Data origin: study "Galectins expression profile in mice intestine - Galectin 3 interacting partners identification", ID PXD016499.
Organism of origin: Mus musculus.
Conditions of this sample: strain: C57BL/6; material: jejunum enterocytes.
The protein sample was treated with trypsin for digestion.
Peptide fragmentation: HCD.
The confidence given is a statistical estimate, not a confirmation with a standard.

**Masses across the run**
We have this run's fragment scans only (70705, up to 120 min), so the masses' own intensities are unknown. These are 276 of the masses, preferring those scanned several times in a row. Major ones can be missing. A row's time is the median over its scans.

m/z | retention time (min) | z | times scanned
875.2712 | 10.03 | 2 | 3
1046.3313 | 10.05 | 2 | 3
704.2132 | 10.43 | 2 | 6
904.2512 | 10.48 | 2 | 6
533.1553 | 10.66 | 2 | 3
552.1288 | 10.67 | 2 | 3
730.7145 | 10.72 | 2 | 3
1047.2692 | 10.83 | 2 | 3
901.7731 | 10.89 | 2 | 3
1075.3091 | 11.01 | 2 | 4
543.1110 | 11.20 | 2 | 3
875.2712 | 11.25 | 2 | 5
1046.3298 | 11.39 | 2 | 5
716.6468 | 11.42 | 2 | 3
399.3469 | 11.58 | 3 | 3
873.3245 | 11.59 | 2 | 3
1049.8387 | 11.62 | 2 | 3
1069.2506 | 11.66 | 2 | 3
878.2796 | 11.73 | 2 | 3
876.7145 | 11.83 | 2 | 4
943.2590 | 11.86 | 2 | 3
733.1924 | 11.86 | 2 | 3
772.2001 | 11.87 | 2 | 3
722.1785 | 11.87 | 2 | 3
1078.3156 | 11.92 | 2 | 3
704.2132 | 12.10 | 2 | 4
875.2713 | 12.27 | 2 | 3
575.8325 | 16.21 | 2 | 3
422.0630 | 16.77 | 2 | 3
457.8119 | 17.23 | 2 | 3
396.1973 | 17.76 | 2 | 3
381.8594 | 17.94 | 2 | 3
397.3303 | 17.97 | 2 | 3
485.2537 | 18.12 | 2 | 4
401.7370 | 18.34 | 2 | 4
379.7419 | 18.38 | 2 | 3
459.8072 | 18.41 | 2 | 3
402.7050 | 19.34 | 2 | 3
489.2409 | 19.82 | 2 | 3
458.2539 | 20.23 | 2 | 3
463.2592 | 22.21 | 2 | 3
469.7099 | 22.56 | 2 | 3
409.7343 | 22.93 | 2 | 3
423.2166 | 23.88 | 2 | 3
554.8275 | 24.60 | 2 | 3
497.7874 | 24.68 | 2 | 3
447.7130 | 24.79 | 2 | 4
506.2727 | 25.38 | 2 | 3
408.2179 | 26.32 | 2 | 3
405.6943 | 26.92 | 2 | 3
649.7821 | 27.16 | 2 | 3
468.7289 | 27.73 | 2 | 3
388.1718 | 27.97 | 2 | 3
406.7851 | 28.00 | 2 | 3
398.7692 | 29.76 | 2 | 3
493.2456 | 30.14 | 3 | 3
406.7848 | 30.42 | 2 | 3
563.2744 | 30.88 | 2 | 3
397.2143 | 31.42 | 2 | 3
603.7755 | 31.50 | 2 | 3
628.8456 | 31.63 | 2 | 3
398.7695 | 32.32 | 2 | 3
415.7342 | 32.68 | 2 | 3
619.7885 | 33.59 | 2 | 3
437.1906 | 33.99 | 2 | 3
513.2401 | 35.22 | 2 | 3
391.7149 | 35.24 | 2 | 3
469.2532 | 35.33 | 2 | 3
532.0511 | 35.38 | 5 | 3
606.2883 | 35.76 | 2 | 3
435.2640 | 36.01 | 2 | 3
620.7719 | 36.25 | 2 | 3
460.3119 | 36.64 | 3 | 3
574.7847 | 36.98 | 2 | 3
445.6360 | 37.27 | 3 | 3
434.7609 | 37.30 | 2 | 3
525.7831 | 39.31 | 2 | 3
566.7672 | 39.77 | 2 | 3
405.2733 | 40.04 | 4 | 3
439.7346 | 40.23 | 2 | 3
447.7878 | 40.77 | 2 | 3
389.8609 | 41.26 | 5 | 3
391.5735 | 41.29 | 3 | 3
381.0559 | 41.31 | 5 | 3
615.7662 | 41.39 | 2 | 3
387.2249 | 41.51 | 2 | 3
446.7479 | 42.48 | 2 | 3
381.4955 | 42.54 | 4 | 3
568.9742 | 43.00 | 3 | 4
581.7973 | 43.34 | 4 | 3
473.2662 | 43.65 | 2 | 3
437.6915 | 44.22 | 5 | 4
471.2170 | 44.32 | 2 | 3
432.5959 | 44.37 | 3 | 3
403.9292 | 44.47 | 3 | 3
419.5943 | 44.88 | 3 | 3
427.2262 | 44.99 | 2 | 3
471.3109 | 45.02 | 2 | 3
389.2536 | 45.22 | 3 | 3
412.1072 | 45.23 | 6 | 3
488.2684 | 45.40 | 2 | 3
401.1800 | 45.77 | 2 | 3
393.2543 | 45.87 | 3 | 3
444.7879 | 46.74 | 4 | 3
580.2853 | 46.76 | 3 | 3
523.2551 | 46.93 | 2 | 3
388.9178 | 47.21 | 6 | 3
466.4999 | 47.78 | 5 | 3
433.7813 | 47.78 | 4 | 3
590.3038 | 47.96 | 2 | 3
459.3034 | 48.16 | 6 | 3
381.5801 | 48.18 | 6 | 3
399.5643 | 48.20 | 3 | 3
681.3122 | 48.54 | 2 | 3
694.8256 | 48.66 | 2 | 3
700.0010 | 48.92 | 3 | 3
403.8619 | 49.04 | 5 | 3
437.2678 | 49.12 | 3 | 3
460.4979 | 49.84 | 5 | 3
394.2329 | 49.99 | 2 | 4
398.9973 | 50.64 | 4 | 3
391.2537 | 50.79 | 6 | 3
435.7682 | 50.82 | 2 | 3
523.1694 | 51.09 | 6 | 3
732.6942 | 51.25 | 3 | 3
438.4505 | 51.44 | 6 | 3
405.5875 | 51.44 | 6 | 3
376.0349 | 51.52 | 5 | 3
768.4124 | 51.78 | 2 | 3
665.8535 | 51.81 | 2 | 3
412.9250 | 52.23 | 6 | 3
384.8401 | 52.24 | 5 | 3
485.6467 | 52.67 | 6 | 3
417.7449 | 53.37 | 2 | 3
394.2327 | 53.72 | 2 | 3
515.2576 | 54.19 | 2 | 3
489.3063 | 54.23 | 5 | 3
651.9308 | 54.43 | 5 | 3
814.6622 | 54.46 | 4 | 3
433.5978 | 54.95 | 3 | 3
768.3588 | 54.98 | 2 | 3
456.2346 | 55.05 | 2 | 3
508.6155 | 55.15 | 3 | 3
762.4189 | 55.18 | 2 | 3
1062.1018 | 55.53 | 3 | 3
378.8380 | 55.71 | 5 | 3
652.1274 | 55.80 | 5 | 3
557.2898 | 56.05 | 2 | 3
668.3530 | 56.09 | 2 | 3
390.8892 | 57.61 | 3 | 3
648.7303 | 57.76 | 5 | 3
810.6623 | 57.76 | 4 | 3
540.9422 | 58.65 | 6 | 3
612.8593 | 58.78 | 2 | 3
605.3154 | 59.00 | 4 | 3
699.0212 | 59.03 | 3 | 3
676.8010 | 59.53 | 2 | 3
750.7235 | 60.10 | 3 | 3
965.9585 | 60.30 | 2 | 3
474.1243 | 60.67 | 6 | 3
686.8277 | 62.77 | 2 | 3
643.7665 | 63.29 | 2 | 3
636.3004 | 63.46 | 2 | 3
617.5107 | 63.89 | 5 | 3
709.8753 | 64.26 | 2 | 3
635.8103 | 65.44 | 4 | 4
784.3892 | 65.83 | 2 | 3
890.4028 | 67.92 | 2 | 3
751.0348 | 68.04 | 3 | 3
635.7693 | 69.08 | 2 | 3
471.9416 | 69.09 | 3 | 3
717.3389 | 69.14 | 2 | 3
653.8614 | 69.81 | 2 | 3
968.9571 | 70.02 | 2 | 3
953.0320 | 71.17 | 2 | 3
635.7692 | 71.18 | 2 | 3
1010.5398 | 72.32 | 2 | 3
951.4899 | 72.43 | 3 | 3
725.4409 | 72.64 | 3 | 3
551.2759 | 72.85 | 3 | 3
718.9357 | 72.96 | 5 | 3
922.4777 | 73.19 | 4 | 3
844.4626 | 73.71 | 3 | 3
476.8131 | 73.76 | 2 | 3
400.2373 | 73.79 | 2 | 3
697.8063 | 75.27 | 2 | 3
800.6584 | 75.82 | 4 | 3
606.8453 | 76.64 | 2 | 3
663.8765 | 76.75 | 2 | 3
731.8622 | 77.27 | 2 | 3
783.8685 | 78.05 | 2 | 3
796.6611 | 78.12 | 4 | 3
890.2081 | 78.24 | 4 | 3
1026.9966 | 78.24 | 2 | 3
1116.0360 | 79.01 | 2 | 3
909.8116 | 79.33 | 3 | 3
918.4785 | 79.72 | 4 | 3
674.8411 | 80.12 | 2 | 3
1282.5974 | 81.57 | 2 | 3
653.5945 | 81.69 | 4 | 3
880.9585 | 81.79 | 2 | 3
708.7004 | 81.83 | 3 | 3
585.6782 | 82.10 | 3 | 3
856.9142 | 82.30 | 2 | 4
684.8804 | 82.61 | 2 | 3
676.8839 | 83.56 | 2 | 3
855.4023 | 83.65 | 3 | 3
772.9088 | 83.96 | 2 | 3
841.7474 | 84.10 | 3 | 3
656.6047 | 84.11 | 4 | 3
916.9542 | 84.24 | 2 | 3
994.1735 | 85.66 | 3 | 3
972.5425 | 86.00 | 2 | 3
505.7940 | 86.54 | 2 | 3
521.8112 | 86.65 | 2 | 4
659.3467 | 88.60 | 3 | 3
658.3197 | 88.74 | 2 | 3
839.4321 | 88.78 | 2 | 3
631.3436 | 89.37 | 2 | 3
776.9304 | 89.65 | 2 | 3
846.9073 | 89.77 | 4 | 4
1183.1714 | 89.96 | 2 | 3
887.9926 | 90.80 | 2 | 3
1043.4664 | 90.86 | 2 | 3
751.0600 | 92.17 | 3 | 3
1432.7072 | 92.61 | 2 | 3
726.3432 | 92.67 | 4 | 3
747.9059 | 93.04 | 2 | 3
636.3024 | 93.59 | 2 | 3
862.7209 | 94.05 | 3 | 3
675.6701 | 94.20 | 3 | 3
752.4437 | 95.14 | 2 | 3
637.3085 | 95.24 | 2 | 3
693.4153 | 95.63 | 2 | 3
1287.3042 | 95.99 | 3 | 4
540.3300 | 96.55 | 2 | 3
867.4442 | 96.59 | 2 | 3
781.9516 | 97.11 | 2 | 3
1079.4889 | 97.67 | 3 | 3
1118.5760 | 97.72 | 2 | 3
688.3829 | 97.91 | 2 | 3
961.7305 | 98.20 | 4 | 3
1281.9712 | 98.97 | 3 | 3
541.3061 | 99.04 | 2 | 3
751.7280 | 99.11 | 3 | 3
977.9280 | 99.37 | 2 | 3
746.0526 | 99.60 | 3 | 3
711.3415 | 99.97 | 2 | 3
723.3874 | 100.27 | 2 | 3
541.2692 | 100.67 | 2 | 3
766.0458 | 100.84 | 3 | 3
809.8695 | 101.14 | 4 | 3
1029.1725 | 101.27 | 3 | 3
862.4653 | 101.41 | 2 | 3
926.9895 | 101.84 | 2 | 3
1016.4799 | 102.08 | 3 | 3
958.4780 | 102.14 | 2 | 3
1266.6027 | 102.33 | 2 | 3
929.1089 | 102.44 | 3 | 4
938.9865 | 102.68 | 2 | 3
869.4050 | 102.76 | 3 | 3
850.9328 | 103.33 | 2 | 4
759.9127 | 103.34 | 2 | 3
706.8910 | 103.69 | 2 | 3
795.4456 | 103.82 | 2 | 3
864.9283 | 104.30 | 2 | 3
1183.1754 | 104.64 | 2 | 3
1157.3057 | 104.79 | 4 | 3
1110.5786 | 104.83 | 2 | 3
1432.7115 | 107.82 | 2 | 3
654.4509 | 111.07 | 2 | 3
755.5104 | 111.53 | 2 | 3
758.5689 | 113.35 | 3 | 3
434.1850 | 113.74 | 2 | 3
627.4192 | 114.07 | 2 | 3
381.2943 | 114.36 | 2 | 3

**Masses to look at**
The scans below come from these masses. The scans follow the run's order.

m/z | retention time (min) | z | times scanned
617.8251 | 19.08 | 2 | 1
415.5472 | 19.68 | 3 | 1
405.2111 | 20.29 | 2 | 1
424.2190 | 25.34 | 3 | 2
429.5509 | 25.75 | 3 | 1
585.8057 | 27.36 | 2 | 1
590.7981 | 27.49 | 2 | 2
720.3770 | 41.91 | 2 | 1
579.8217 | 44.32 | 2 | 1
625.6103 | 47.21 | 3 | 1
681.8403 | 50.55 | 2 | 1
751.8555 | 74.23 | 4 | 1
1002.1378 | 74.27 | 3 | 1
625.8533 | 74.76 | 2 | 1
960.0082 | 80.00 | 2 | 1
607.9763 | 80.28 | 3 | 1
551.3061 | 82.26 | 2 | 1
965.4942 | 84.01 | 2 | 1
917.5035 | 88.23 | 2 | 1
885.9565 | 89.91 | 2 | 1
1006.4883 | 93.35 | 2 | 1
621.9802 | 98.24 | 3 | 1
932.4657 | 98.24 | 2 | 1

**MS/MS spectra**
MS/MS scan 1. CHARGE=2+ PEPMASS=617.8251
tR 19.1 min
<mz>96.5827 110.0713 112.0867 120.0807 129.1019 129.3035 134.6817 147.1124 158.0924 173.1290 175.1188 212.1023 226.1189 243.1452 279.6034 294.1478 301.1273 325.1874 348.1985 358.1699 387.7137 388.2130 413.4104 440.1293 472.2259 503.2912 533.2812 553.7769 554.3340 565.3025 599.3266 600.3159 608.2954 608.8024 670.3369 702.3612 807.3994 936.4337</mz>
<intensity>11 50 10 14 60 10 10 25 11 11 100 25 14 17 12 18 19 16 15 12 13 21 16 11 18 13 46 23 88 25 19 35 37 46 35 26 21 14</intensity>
Annotation:
175.1188 y1 +R
533.2812 y4 +PNF
670.3369 y5 +H
807.3994 y6 +H
936.4337 y7 +E
553.7769 y9++ +GI
565.3025 b5
702.3612 b6 +H
158.0924 y1-NH3
110.0713 Imm-H
112.0867 Imm-R-NH3
120.0807 Imm-F
Sequence: KGIEHHPNFR, confident, 99%

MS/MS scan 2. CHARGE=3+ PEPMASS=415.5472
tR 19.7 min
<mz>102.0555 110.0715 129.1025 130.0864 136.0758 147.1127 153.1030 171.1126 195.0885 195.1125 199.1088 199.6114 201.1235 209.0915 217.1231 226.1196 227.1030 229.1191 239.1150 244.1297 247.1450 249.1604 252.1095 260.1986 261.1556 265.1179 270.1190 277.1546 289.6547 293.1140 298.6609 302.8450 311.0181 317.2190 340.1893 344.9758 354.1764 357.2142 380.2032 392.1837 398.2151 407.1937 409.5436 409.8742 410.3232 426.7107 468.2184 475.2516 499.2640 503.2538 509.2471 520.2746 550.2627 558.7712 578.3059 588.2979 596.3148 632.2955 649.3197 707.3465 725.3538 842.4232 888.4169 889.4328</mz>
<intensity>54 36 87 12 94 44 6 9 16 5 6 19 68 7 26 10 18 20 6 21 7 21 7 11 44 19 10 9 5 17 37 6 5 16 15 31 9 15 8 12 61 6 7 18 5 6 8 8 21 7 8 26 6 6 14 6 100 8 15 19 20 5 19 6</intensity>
Annotation:
147.1127 y1 +K
261.1556 y3 +GG
398.2151 y4 +H
199.6114 y4++
499.2640 y5 +T
596.3148 y6 +P
298.6609 y6++
725.3538 y7 +E
888.4169 y8 +Y
558.7712 y10++ +DL
244.1297 b2 +KD
357.2142 b3 +L
520.2746 b4 +Y
649.3197 b5 +E
129.1025 y1-H2O
130.0864 y1-NH3
380.2032 y4-H2O
578.3059 y6-H2O
289.6547 y6-H2O++
707.3465 y7-H2O
354.1764 y7-H2O++
550.2627 y10-NH3++
226.1196 b2-H2O
227.1030 b2-NH3
340.1893 b3-NH3
503.2538 b4-NH3
632.2955 b5-NH3
409.5436 p-H2O+++
409.8742 p-NH3+++
171.1126 PT-CO internal
195.0885 HG internal
199.1088 PT internal
201.1235 DL-CO internal
229.1191 DL internal
239.1150 TH internal
249.1604 LY-CO internal
252.1095 HGG internal
265.1179 YE-CO internal
277.1546 LY internal
293.1140 YE internal
392.1837 DLY internal
102.0555 Imm-E
110.0715 Imm-H
136.0758 Imm-Y
Sequence: KDLYEPTHGGK, confident, 99%

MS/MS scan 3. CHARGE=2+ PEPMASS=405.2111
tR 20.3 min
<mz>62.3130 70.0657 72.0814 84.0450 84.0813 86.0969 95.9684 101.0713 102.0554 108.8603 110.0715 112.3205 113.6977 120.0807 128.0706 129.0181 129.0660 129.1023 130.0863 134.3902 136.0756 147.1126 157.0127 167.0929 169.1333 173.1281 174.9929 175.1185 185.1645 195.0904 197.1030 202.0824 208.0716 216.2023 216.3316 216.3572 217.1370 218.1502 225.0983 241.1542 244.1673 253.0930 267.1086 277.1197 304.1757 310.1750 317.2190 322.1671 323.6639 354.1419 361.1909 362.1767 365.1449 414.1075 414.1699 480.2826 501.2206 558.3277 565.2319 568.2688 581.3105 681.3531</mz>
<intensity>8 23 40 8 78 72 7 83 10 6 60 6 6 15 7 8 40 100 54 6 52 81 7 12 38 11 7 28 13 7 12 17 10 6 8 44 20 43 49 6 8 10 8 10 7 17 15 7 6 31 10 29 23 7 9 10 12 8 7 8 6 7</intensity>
Annotation:
147.1126 y1 +K
218.1502 y2 +A
317.2190 y3 +V
480.2826 y4 +Y
681.3531 y6 +SN
129.0660 b2 +GA
129.1023 y1-H2O
130.0863 y1-NH3
101.0713 a2
365.1449 SNY internal
72.0814 Imm-V
84.0813 Imm-K-NH3
136.0756 Imm-Y
Sequence: GASNYVAK, confident, 98%

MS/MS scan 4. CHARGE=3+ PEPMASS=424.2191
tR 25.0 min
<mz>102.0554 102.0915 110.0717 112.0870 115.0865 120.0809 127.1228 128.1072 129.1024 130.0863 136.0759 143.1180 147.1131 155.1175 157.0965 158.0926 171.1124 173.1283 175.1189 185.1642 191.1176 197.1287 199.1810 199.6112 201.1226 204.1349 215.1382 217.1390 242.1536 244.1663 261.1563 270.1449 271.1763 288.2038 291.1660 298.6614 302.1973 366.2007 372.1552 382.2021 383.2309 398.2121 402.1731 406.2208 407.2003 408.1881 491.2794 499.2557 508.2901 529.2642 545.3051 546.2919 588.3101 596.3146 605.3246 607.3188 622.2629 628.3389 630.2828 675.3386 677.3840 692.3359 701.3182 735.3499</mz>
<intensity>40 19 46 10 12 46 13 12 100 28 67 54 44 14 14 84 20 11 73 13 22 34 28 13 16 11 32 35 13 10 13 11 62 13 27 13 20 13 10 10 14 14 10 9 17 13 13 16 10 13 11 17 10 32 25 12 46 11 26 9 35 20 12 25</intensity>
Relative to scan 2, this peptide measures about 26.02 Da heavier. Recurring here: scan 2's y1, y3, y4, y4++, y6 and y6++. Moved by the same mass: that scan's b2 to 270.1449, b3 to 383.2309, b4 to 546.2919, b5 to 675.3386.
Annotation:
147.1131 y1 +K
204.1349 y2 +G
261.1563 y3 +G
398.2121 y4 +H
199.6112 y4++
596.3146 y6 +PT
298.6614 y6++
155.1175 b1 +(+26.02)-K
270.1449 b2 +D
383.2309 b3 +L
546.2919 b4 +Y
675.3386 b5 +E
129.1024 y1-H2O
130.0863 y1-NH3
366.2007 b3-NH3
529.2642 b4-NH3
127.1228 a1
242.1536 a2
102.0554 Imm-E
110.0717 Imm-H
136.0759 Imm-Y
Sequence: (+26.02)-KDLYEPTHGGK, probable, 85%

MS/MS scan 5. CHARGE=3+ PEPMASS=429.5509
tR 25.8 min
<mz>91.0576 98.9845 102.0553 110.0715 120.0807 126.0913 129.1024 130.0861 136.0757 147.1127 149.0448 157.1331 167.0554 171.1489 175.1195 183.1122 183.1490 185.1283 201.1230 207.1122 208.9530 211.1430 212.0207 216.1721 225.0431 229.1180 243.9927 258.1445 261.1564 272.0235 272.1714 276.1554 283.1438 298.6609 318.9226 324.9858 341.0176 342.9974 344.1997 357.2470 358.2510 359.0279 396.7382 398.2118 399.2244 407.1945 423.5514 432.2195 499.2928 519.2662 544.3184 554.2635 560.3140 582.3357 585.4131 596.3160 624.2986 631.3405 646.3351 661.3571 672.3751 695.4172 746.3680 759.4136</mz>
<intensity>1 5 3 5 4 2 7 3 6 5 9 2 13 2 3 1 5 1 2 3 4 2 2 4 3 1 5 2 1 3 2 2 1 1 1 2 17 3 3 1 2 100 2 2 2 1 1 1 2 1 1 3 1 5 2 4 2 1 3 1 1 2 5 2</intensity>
Annotation: -
Sequence: no reliable match

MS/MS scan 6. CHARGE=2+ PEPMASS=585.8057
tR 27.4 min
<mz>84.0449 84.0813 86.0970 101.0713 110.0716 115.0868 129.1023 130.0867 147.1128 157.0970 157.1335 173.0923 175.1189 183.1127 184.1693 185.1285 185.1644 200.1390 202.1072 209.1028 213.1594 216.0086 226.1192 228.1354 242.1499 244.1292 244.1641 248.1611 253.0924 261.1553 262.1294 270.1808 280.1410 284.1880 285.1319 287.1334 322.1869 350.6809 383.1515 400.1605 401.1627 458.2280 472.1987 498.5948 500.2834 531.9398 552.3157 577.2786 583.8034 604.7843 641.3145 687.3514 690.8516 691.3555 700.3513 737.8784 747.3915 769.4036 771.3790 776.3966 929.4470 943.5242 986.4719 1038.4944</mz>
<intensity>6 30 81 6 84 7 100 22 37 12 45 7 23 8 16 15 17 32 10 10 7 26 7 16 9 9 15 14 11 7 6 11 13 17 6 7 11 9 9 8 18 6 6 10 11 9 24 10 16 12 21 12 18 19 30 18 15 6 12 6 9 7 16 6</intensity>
Annotation:
175.1189 y1 +R
322.1869 y2 +F
700.3513 y6
350.6809 y6++
771.3790 y7 +A
929.4470 y9 +SA
986.4719 y10 +G
185.1285 b2 +AI
242.1499 b3 +G
157.1335 a2
226.1192 APG internal
287.1334 GSAA internal
86.0970 Imm-L/I
110.0716 Imm-H
Sequence: AIGSAAPGHSFR, confident, 99%

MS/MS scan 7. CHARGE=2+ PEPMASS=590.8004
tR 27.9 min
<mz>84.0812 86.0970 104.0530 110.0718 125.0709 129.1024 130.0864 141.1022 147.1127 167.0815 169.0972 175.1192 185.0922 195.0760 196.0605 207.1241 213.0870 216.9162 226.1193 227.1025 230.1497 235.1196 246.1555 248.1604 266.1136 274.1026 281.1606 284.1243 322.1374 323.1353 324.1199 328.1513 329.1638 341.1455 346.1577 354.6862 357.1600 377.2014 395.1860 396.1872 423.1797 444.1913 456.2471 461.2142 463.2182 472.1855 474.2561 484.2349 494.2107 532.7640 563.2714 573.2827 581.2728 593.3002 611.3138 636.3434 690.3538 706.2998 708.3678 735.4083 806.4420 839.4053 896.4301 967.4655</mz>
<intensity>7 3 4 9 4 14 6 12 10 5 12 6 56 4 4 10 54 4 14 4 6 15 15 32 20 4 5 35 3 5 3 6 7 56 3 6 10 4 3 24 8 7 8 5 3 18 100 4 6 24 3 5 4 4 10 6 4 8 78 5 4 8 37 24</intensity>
Annotation:
175.1192 y1 +R
246.1555 y2 +A
636.3434 y5 +FKD
735.4083 y6 +V
806.4420 y7 +A
274.1026 b3 +TGD
84.0812 Imm-K-NH3
Sequence: TGDTAVFKDAR, probable, 90%

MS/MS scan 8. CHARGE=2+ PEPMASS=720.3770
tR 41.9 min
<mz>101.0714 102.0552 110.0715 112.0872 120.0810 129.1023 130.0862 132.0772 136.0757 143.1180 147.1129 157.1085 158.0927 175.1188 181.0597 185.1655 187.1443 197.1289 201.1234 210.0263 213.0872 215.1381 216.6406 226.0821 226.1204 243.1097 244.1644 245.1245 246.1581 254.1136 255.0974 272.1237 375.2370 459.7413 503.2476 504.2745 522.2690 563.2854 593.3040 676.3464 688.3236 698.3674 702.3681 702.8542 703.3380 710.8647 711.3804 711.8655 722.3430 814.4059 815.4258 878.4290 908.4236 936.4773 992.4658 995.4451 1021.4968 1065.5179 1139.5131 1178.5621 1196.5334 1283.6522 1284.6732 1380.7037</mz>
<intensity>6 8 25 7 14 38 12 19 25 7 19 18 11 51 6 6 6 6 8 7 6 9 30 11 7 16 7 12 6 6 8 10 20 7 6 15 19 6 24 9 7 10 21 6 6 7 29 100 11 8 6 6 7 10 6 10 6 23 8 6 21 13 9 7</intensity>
Annotation:
175.1188 y1 +R
375.2370 y3 +IS
504.2745 y4 +E
1021.4968 y9
1283.6522 y11 +YV
593.3040 b5
936.4773 b8 +LTE
1065.5179 b9 +E
157.1085 y1-H2O
158.0927 y1-NH3
245.1245 y2-NH3
459.7413 b8-H2O++
711.3804 p-H2O++
711.8655 p-NH3++
102.0552 Imm-E
112.0872 Imm-R-NH3
136.0757 Imm-Y
Sequence: RYVSSLTEEISR, confident, 99%

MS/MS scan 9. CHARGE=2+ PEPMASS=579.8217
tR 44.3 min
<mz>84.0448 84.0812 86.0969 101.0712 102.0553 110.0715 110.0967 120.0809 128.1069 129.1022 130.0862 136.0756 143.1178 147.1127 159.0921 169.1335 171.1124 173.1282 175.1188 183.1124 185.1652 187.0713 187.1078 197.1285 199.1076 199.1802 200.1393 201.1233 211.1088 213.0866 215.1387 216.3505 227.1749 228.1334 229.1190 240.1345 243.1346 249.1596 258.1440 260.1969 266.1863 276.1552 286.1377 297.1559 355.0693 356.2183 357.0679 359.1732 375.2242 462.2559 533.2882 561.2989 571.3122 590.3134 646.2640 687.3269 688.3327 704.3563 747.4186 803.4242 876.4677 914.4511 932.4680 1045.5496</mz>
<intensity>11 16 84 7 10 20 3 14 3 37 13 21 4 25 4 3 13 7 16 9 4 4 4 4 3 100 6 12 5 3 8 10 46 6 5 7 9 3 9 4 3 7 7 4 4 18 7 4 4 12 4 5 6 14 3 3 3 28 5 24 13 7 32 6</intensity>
Annotation:
147.1127 y1 +K
276.1552 y2 +E
375.2242 y3 +V
462.2559 y4 +S
533.2882 y5 +A
590.3134 y6 +G
704.3563 y7 +N
803.4242 y8 +V
932.4680 y9 +E
1045.5496 y10 +L
227.1749 b2 +LL
356.2183 b3 +E
129.1022 y1-H2O
130.0862 y1-NH3
258.1440 y2-H2O
687.3269 y7-NH3
914.4511 y9-H2O
199.1802 a2
571.3122 p-NH3++
187.1078 SV internal
201.1233 EV-CO internal
211.1088 EV-H2O internal
215.1387 LE-CO internal
229.1190 EV internal
243.1346 LE internal
84.0448 Imm-E-H2O
84.0812 Imm-K-NH3
86.0969 Imm-L/I
102.0553 Imm-E
Sequence: LLEVNGASVEK, confident, 99%

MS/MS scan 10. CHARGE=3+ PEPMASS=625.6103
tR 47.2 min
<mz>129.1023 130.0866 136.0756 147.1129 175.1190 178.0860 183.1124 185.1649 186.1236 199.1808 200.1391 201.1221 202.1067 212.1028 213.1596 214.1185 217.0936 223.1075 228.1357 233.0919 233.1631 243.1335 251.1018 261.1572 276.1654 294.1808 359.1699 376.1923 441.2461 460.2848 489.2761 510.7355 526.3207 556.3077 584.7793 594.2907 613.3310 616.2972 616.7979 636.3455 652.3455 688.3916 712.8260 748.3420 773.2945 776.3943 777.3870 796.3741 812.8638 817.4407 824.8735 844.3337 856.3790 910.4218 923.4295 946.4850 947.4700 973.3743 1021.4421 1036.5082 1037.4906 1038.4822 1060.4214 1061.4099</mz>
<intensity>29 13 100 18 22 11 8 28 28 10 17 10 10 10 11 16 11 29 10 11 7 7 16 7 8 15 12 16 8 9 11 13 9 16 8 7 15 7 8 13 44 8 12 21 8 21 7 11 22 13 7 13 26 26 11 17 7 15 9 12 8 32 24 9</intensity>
Annotation:
147.1129 y1 +K
294.1808 y2 +F
441.2461 y3 +F
652.3455 y5 +PN
712.8260 y12++
748.3420 y13++ +A
812.8638 y14++ +E
856.3790 y15++ +S
251.1018 b2 +YS
129.1023 y1-H2O
130.0866 y1-NH3
233.0919 b2-H2O
223.1075 a2
214.1185 AAA internal
359.1699 PNF internal
136.0756 Imm-Y
Sequence: YSEAAADREDDPNFFK, confident, 99%

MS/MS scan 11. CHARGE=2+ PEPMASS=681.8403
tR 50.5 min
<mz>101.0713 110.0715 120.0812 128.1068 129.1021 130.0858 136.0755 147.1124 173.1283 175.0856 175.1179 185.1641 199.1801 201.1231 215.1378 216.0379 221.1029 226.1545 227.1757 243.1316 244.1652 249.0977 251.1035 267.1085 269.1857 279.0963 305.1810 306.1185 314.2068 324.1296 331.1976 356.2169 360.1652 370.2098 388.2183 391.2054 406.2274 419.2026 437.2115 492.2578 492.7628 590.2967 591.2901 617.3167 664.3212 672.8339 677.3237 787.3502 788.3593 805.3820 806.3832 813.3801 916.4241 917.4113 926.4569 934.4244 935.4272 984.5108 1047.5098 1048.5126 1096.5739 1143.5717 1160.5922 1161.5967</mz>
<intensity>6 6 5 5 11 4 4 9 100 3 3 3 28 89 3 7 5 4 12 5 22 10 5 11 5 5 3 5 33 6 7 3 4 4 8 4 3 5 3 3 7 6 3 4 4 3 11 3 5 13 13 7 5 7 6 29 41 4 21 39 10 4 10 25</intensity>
Annotation:
147.1124 y1 +K
305.1810 y3 +SA
406.2274 y4 +T
813.3801 y7 +FME
926.4569 y8 +I
1096.5739 y10 +GL
617.3167 y11++ +H
267.1085 b2 +EH
324.1296 b3 +G
437.2115 b4 +L
129.1021 y1-H2O
130.0858 y1-NH3
201.1231 y2-NH3
388.2183 y4-H2O
249.0977 b2-H2O
306.1185 b3-H2O
419.2026 b4-H2O
672.8339 p-H2O++
110.0715 Imm-H
120.0812 Imm-F
Sequence: EHGLIFMETSAK, confident, 99%

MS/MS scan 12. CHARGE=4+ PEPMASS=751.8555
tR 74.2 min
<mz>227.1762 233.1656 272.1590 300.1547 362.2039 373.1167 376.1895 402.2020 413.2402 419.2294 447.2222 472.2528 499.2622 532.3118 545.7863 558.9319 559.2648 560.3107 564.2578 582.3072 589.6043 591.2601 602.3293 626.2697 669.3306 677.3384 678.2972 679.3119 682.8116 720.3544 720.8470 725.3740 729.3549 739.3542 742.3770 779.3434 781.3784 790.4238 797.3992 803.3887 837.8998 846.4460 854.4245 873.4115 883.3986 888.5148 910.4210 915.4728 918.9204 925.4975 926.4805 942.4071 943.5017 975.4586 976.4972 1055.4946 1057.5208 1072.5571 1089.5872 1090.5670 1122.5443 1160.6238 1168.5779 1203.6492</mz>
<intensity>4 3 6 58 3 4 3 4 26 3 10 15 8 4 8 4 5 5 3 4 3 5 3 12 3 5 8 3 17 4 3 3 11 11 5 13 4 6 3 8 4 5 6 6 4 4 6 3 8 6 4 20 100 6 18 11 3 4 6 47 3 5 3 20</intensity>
Annotation:
591.2601 y5
678.2972 y6 +S
779.3434 y7 +T
942.4071 y8 +Y
1055.4946 y9 +L
1168.5779 y10 +L
626.2697 b11++
682.8116 b12++ +L
739.3542 b13++ +L
803.3887 b14++ +Q
883.3986 b15++ +C(+57.02)
918.9204 b16++ +A
975.4586 b17++ +L
499.2622 DRLN internal
Sequence: HDDRLNEENGALLQC(+57.02)ALLYTSC(+57.02)AGQR, probable, 90%

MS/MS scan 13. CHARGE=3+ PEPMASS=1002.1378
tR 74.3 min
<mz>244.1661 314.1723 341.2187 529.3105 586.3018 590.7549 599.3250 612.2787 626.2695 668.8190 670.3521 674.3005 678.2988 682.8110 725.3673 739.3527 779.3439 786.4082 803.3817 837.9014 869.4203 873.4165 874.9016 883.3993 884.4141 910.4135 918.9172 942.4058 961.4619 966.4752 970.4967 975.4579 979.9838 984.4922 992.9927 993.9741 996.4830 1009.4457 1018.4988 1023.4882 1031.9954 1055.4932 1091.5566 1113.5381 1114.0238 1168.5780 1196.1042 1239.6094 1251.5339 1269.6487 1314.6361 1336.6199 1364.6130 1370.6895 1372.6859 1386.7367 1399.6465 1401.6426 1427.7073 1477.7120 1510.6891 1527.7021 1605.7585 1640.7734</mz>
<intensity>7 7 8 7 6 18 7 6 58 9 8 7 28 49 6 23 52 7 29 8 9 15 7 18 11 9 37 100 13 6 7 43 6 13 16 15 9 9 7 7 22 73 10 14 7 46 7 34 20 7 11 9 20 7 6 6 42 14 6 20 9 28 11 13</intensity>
The same neutral mass as scan 12, in a different charge state and at about the same time. Recurring here: scan 12's b15++, b16++, b17++, y6, y7, y8, y9 and y10.
Annotation:
678.2988 y6
779.3439 y7 +T
942.4058 y8 +Y
1055.4932 y9 +L
1168.5780 y10 +L
1239.6094 y11 +A
1399.6465 y12 +C(+57.02)
1527.7021 y13 +Q
1640.7734 y14 +L
590.7549 b10++
1251.5339 b11 +A
626.2695 b11++
1364.6130 b12 +L
682.8110 b12++
1477.7120 b13 +L
739.3527 b13++
1605.7585 b14 +Q
803.3817 b14++
883.3993 b15++ +C(+57.02)
918.9172 b16++ +A
975.4579 b17++ +L
1031.9954 b18++ +L
1113.5381 b19++ +Y
1510.6891 y13-NH3
674.3005 b12-NH3++
910.4135 b16-NH3++
1023.4882 b18-NH3++
1336.6199 a12
Sequence: HDDRLNEENGALLQC(+57.02)ALLYTSC(+57.02)AGQR, probable, 90%

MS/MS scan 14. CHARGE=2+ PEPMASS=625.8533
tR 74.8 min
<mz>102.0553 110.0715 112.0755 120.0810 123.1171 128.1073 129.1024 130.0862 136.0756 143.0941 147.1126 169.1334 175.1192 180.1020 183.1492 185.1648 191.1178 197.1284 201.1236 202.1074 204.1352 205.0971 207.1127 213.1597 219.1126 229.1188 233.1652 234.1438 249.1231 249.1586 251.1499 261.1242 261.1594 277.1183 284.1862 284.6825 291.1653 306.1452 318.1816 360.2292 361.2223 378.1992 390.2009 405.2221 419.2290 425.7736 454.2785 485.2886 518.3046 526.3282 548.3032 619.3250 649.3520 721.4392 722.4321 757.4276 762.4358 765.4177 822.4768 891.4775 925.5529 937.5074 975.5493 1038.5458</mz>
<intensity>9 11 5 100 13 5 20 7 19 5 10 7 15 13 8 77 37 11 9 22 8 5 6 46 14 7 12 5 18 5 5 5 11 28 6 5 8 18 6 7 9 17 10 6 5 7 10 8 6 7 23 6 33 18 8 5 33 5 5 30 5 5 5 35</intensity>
Annotation:
147.1126 y1 +K
234.1438 y2 +S
291.1653 y3 +G
378.1992 y4 +S
548.3032 y6 +GL
649.3520 y7 +T
762.4358 y8 +L
891.4775 y9 +E
1038.5458 y10 +F
213.1597 b2 +VL
360.2292 b3 +F
129.1024 y1-H2O
130.0862 y1-NH3
185.1648 a2
201.1236 LS internal
233.1652 LF-CO internal
249.1231 FE-CO internal
261.1594 LF internal
277.1183 FE internal
390.2009 LFE internal
102.0553 Imm-E
120.0810 Imm-F
Sequence: VLFELTGLSGSK, confident, 99%
Likely interfering peptide: AFTGFIVEADTPGIHIGK (3+), giving y2 204.1352, b2 219.1126, y4 454.2785, y7 721.4392, y8 822.4768, y9 937.5074

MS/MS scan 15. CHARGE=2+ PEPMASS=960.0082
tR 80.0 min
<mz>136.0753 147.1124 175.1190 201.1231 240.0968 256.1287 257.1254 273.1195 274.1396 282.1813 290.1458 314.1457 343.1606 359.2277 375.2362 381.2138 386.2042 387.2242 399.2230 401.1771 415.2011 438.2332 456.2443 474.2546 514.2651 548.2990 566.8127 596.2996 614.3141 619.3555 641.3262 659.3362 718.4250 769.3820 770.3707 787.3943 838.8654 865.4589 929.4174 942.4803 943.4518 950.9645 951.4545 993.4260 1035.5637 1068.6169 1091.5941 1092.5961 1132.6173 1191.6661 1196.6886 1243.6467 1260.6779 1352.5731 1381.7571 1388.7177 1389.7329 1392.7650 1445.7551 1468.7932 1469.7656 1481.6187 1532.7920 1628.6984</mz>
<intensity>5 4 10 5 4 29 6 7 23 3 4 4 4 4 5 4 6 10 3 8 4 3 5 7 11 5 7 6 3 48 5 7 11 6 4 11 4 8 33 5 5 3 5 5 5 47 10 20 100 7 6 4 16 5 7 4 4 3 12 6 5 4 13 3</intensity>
Annotation:
175.1190 y1 +R
375.2362 y3 +SL
619.3555 y5 +PF
718.4250 y6 +V
865.4589 y7 +M(+15.99)
1035.5637 y9 +GL
1132.6173 y10 +P
566.8127 y10++
1260.6779 y11 +Q
1445.7551 y13 +GQ
1532.7920 y14 +S
274.1396 b3 +SSV
387.2242 b4 +L
474.2546 b5 +S
659.3362 b7 +GQ
787.3943 b8 +Q
1068.6169 y10-CH4SO
1243.6467 y11-NH3
1381.7571 y13-CH4SO
1468.7932 y14-CH4SO
256.1287 b3-H2O
456.2443 b5-H2O
641.3262 b7-H2O
769.3820 b8-H2O
770.3707 b8-NH3
359.2277 a4
201.1231 LS internal
257.1254 QQ internal
273.1195 SGQ internal
314.1457 GQQ internal
386.2042 LSGQ internal
401.1771 SGQQ internal
415.2011 PGLM(+15.99) internal
Sequence: SSVLSGQQPGLM(+15.99)VPFSLR, confident, 99%

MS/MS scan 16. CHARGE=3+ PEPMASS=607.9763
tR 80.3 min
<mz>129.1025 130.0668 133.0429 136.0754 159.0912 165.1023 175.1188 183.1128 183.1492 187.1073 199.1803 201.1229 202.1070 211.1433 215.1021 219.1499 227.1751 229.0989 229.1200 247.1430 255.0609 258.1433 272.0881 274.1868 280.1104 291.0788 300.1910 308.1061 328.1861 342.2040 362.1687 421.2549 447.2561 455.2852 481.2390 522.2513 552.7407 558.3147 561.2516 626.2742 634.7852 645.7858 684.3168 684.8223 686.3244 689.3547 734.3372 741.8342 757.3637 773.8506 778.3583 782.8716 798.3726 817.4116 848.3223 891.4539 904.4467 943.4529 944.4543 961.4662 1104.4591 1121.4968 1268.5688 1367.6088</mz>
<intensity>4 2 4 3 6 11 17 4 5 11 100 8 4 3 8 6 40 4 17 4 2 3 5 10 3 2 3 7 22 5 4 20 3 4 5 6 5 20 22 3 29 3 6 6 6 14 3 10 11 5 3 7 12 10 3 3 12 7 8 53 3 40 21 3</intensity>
Annotation:
175.1188 y1 +R
274.1868 y2 +V
421.2549 y3 +F
558.3147 y4 +H
689.3547 y5 +M
817.4116 y6 +Q
904.4467 y7 +S
961.4662 y8 +G
481.2390 y8++
1121.4968 y9 +C(+57.02)
561.2516 y9++
1268.5688 y10 +F
634.7852 y10++
684.3168 y11++ +V
741.8342 y12++ +D
798.3726 y13++ +L
227.1751 b2 +LI
455.2852 b4 +LD
943.4529 y8-H2O
552.7407 y9-NH3++
626.2742 y10-NH3++
199.1803 a2
187.1073 DV-CO internal
201.1229 LD-CO internal
215.1021 DV internal
219.1499 VF-CO internal
229.1200 LD internal
247.1430 VF internal
280.1104 FC(+57.02)-CO internal
308.1061 FC(+57.02) internal
328.1861 LDV internal
342.2040 ILD internal
362.1687 DVF internal
133.0429 Imm-C(cam)
684.8223 y11++ M+1
944.4543 y8-H2O M+1
Sequence: LILDVFC(+57.02)GSQMHFVR, confident, 99%

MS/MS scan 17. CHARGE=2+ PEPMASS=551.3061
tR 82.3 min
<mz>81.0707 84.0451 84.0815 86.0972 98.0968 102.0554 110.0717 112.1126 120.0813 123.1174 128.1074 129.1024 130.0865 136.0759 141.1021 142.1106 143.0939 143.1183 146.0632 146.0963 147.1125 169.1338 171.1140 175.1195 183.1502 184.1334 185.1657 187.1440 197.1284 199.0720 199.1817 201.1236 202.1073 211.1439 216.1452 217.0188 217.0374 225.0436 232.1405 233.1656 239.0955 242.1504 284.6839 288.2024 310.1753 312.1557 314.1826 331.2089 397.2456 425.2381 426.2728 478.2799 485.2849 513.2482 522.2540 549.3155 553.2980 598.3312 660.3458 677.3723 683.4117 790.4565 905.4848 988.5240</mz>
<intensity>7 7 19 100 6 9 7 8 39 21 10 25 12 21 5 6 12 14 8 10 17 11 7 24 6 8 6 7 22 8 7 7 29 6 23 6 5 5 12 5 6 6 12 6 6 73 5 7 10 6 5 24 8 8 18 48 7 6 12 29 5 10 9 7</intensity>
Annotation:
175.1195 y1 +R
232.1405 y2 +G
331.2089 y3 +V
478.2799 y4 +F
549.3155 y5 +A
677.3723 y6 +Q
790.4565 y7 +L
905.4848 y8 +D
197.1284 b2 +(+26.02)-IG
312.1557 b3 +D
425.2381 b4 +L
553.2980 b5 +Q
314.1826 y3-NH3
660.3458 y6-NH3
112.1126 a1
169.1338 a2
397.2456 a4
242.1504 LQ internal
84.0451 Imm-Q-NH3
86.0972 Imm-L/I
120.0813 Imm-F
Sequence: (+26.02)-IGDLQAFVGR, probable, 85%

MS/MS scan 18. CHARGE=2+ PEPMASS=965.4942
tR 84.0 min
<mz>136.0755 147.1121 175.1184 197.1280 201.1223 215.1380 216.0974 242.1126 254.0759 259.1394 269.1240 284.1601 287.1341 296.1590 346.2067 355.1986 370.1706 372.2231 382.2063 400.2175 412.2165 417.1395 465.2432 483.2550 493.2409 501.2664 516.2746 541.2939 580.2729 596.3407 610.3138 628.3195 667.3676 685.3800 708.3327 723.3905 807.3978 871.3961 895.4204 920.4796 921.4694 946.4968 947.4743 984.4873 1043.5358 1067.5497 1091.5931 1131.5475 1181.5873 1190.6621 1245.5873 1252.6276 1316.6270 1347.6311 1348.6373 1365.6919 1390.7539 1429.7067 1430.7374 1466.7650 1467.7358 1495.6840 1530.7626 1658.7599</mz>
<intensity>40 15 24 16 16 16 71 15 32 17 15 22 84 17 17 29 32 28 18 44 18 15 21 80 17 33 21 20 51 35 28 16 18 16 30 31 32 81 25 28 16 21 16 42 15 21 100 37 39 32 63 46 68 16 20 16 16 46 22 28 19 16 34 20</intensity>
Annotation:
147.1121 y1 +K
346.2067 y3 +AQ
493.2409 y4 +M(+15.99)
580.2729 y5 +S
708.3327 y6 +Q
871.3961 y7 +Y
984.4873 y8 +I
1131.5475 y9 +F
1245.5873 y10 +N
1316.6270 y11 +A
1429.7067 y12 +L
1530.7626 y13 +T
216.0974 b3 +SGA
287.1341 b4 +A
400.2175 b5 +L
501.2664 b6 +T
685.3800 b8 +LA
946.4968 b10 +NF
516.2746 y5-CH4SO
807.3978 y7-CH4SO
920.4796 y8-CH4SO
1067.5497 y9-CH4SO
1181.5873 y10-CH4SO
1252.6276 y11-CH4SO
1466.7650 y13-CH4SO
269.1240 b4-H2O
382.2063 b5-H2O
483.2550 b6-H2O
596.3407 b7-H2O
667.3676 b8-H2O
259.1394 a4
372.2231 a5
197.1280 LT-H2O internal
215.1380 LT internal
136.0755 Imm-Y
Sequence: SGAALTLANFIYQSM(+15.99)AQK, confident, 99%

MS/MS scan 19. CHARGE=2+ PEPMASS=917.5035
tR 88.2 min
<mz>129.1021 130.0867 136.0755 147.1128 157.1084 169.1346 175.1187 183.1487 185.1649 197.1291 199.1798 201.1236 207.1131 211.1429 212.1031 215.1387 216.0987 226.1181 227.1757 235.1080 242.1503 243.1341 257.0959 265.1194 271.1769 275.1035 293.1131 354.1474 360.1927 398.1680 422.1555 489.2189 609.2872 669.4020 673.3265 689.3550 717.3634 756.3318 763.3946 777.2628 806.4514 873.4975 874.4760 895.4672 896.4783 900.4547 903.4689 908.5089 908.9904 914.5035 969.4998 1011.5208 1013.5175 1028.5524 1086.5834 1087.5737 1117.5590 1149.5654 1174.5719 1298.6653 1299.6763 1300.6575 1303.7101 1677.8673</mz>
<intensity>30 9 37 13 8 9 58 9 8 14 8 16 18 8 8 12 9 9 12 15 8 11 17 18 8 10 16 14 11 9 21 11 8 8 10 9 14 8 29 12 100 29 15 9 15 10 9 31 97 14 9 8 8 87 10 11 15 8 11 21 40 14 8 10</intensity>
Annotation:
175.1187 y1 +R
806.4514 y7
669.4020 b6
1028.5524 b9 +LMD
717.3634 b13++
157.1084 y1-H2O
271.1769 y2-NH3
903.4689 y8-H2O
1011.5208 b9-NH3
908.9904 p-NH3++
Sequence: RTQLGLLMDGFNSLLR, probable, 90%

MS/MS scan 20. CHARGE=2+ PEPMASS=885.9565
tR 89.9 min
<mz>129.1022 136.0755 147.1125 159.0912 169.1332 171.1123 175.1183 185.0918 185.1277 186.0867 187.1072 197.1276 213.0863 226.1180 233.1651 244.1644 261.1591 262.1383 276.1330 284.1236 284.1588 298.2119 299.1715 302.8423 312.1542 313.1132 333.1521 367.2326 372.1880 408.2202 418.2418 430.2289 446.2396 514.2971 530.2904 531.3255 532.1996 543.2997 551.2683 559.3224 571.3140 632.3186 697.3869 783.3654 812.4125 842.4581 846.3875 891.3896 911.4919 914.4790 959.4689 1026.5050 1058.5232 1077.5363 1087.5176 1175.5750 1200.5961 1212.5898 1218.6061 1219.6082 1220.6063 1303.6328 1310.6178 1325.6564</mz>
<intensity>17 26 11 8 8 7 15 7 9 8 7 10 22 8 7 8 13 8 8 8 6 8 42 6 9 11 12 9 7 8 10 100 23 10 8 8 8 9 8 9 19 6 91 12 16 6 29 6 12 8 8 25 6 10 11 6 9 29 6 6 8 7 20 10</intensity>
Annotation:
147.1125 y1 +K
262.1383 y2 +D
430.2289 y4 +PA
697.3869 y7 +PGL
812.4125 y8 +D
1026.5050 y10 +DV
1212.5898 y11 +W
171.1123 b2 +LG
299.1715 b3 +Q
446.2396 b4 +F
559.3224 b5 +L
129.1022 y1-H2O
418.2418 a4
531.3255 a5
185.0918 DP-CO internal
186.0867 GQ internal
213.0863 DP internal
233.1651 FL-CO internal
261.1591 FL internal
276.1330 QF internal
284.1236 PAD internal
312.1542 VDP internal
159.0912 Imm-W
Sequence: LGQFLWDVDPGLPADK, confident, 99%

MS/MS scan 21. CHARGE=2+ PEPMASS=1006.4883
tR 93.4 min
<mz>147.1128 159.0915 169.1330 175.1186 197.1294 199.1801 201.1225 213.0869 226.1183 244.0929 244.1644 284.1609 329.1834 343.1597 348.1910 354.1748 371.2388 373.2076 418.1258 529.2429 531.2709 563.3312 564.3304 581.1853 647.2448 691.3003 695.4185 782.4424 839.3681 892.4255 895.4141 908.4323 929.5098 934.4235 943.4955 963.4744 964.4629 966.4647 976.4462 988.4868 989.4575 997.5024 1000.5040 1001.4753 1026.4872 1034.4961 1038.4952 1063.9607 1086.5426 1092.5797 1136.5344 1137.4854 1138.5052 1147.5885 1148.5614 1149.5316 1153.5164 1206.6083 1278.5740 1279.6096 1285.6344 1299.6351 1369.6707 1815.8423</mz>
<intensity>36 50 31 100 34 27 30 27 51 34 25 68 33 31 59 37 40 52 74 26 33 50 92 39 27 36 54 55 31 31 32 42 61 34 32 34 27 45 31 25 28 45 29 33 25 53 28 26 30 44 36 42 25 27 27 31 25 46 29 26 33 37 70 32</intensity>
Annotation: -
Sequence: unknown

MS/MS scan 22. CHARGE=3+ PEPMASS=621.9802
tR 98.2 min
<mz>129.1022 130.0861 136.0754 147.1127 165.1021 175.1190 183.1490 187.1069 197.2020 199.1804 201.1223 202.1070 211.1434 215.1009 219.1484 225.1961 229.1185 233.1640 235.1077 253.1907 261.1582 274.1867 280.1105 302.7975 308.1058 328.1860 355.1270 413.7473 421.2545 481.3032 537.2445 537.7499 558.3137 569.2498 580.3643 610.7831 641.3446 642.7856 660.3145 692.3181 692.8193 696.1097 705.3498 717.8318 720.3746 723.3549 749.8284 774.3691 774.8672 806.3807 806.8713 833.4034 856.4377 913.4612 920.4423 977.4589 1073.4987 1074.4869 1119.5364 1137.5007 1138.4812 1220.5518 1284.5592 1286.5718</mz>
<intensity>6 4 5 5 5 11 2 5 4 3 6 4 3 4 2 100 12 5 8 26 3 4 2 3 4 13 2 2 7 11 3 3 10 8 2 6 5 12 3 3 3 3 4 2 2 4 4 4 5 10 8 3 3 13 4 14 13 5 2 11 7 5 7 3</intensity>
Relative to scan 16, this peptide measures about 42.01 Da heavier. The peaks in common include that scan's y1, y2, y3 and y4.
Annotation:
175.1190 y1 +R
274.1867 y2 +V
421.2545 y3 +F
558.3137 y4 +H
705.3498 y5 +M(+15.99)
833.4034 y6 +Q
920.4423 y7 +S
977.4589 y8 +G
1137.5007 y9 +C(+57.02)
569.2498 y9++
1284.5592 y10 +F
642.7856 y10++
692.3181 y11++ +V
749.8284 y12++ +D
806.3807 y13++ +L
253.1907 b2 +(+26.02)-LI
481.3032 b4 +LD
580.3643 b5 +V
856.4377 y7-CH4SO
913.4612 y8-CH4SO
1073.4987 y9-CH4SO
610.7831 y10-CH4SO++
660.3145 y11-CH4SO++
717.8318 y12-CH4SO++
774.3691 y13-CH4SO++
225.1961 a2
187.1069 DV-CO internal
201.1223 LD-CO internal
215.1009 DV internal
229.1185 LD internal
280.1105 FC(+57.02)-CO internal
308.1058 FC(+57.02) internal
328.1860 LDV internal
692.8193 y11++ M+1
774.8672 y13-CH4SO++ M+1
Sequence: (+26.02)-LILDVFC(+57.02)GSQM(+15.99)HFVR, probable, 85%

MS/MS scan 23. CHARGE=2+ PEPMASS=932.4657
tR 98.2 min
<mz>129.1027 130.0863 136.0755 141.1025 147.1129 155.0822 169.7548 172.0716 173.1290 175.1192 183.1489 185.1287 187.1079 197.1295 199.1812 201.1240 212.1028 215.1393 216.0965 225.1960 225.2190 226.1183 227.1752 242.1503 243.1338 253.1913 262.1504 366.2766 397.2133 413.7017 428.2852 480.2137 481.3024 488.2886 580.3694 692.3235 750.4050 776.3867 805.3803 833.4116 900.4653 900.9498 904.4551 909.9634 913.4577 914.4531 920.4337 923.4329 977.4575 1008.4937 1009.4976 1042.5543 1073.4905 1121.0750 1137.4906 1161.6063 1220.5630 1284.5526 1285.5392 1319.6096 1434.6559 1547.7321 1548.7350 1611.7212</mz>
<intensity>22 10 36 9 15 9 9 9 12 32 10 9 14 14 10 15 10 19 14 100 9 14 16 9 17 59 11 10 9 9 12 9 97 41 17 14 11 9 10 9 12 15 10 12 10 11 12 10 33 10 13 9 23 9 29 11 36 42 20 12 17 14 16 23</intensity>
Same neutral mass as scan 22, at another charge and at about the same time. The peaks in common include scan 22's b5, y1, y6, y7, y8, y9, y10 and y11++.
Annotation:
175.1192 y1 +R
833.4116 y6
920.4337 y7 +S
977.4575 y8 +G
1137.4906 y9 +C(+57.02)
1284.5526 y10 +F
692.3235 y11++ +V
1611.7212 y13 +LD
253.1913 b2 +(+26.02)-LI
366.2766 b3 +L
481.3024 b4 +D
580.3694 b5 +V
913.4577 y8-CH4SO
1073.4905 y9-CH4SO
1220.5630 y10-CH4SO
1434.6559 y12-CH4SO
1547.7321 y13-CH4SO
225.1960 a2
900.4653 p-CH4SO++
199.1812 IL-CO internal
216.0965 SQ internal
227.1752 IL internal
914.4531 y8-CH4SO M+1
1548.7350 y13-CH4SO M+1
Sequence: (+26.02)-LILDVFC(+57.02)GSQM(+15.99)HFVR, likely, 75%; or (+26.02)-LILDVFC(+57.02)GSQMH(+15.99)FVR, unlikely, 10%

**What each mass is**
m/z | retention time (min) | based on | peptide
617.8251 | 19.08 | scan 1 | KGIEHHPNFR
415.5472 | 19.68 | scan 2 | KDLYEPTHGGK
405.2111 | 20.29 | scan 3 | GASNYVAK
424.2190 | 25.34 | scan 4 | (+26.02)-KDLYEPTHGGK
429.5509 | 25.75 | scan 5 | unassigned
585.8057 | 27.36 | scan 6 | AIGSAAPGHSFR
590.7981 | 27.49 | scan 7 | TGDTAVFKDAR
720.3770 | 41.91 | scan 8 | RYVSSLTEEISR
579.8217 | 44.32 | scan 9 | LLEVNGASVEK
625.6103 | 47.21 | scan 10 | YSEAAADREDDPNFFK
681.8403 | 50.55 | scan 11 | EHGLIFMETSAK
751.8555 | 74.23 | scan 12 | HDDRLNEENGALLQC(+57.02)ALLYTSC(+57.02)AGQR
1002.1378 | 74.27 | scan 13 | HDDRLNEENGALLQC(+57.02)ALLYTSC(+57.02)AGQR
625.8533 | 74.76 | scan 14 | VLFELTGLSGSK
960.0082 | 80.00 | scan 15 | SSVLSGQQPGLM(+15.99)VPFSLR
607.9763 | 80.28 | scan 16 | LILDVFC(+57.02)GSQMHFVR
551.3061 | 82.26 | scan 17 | (+26.02)-IGDLQAFVGR
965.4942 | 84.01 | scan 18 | SGAALTLANFIYQSM(+15.99)AQK
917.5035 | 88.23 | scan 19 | RTQLGLLMDGFNSLLR
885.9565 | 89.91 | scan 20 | LGQFLWDVDPGLPADK
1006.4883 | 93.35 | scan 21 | unassigned
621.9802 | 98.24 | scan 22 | (+26.02)-LILDVFC(+57.02)GSQM(+15.99)HFVR
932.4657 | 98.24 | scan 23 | (+26.02)-LILDVFC(+57.02)GSQM(+15.99)HFVR (site uncertain)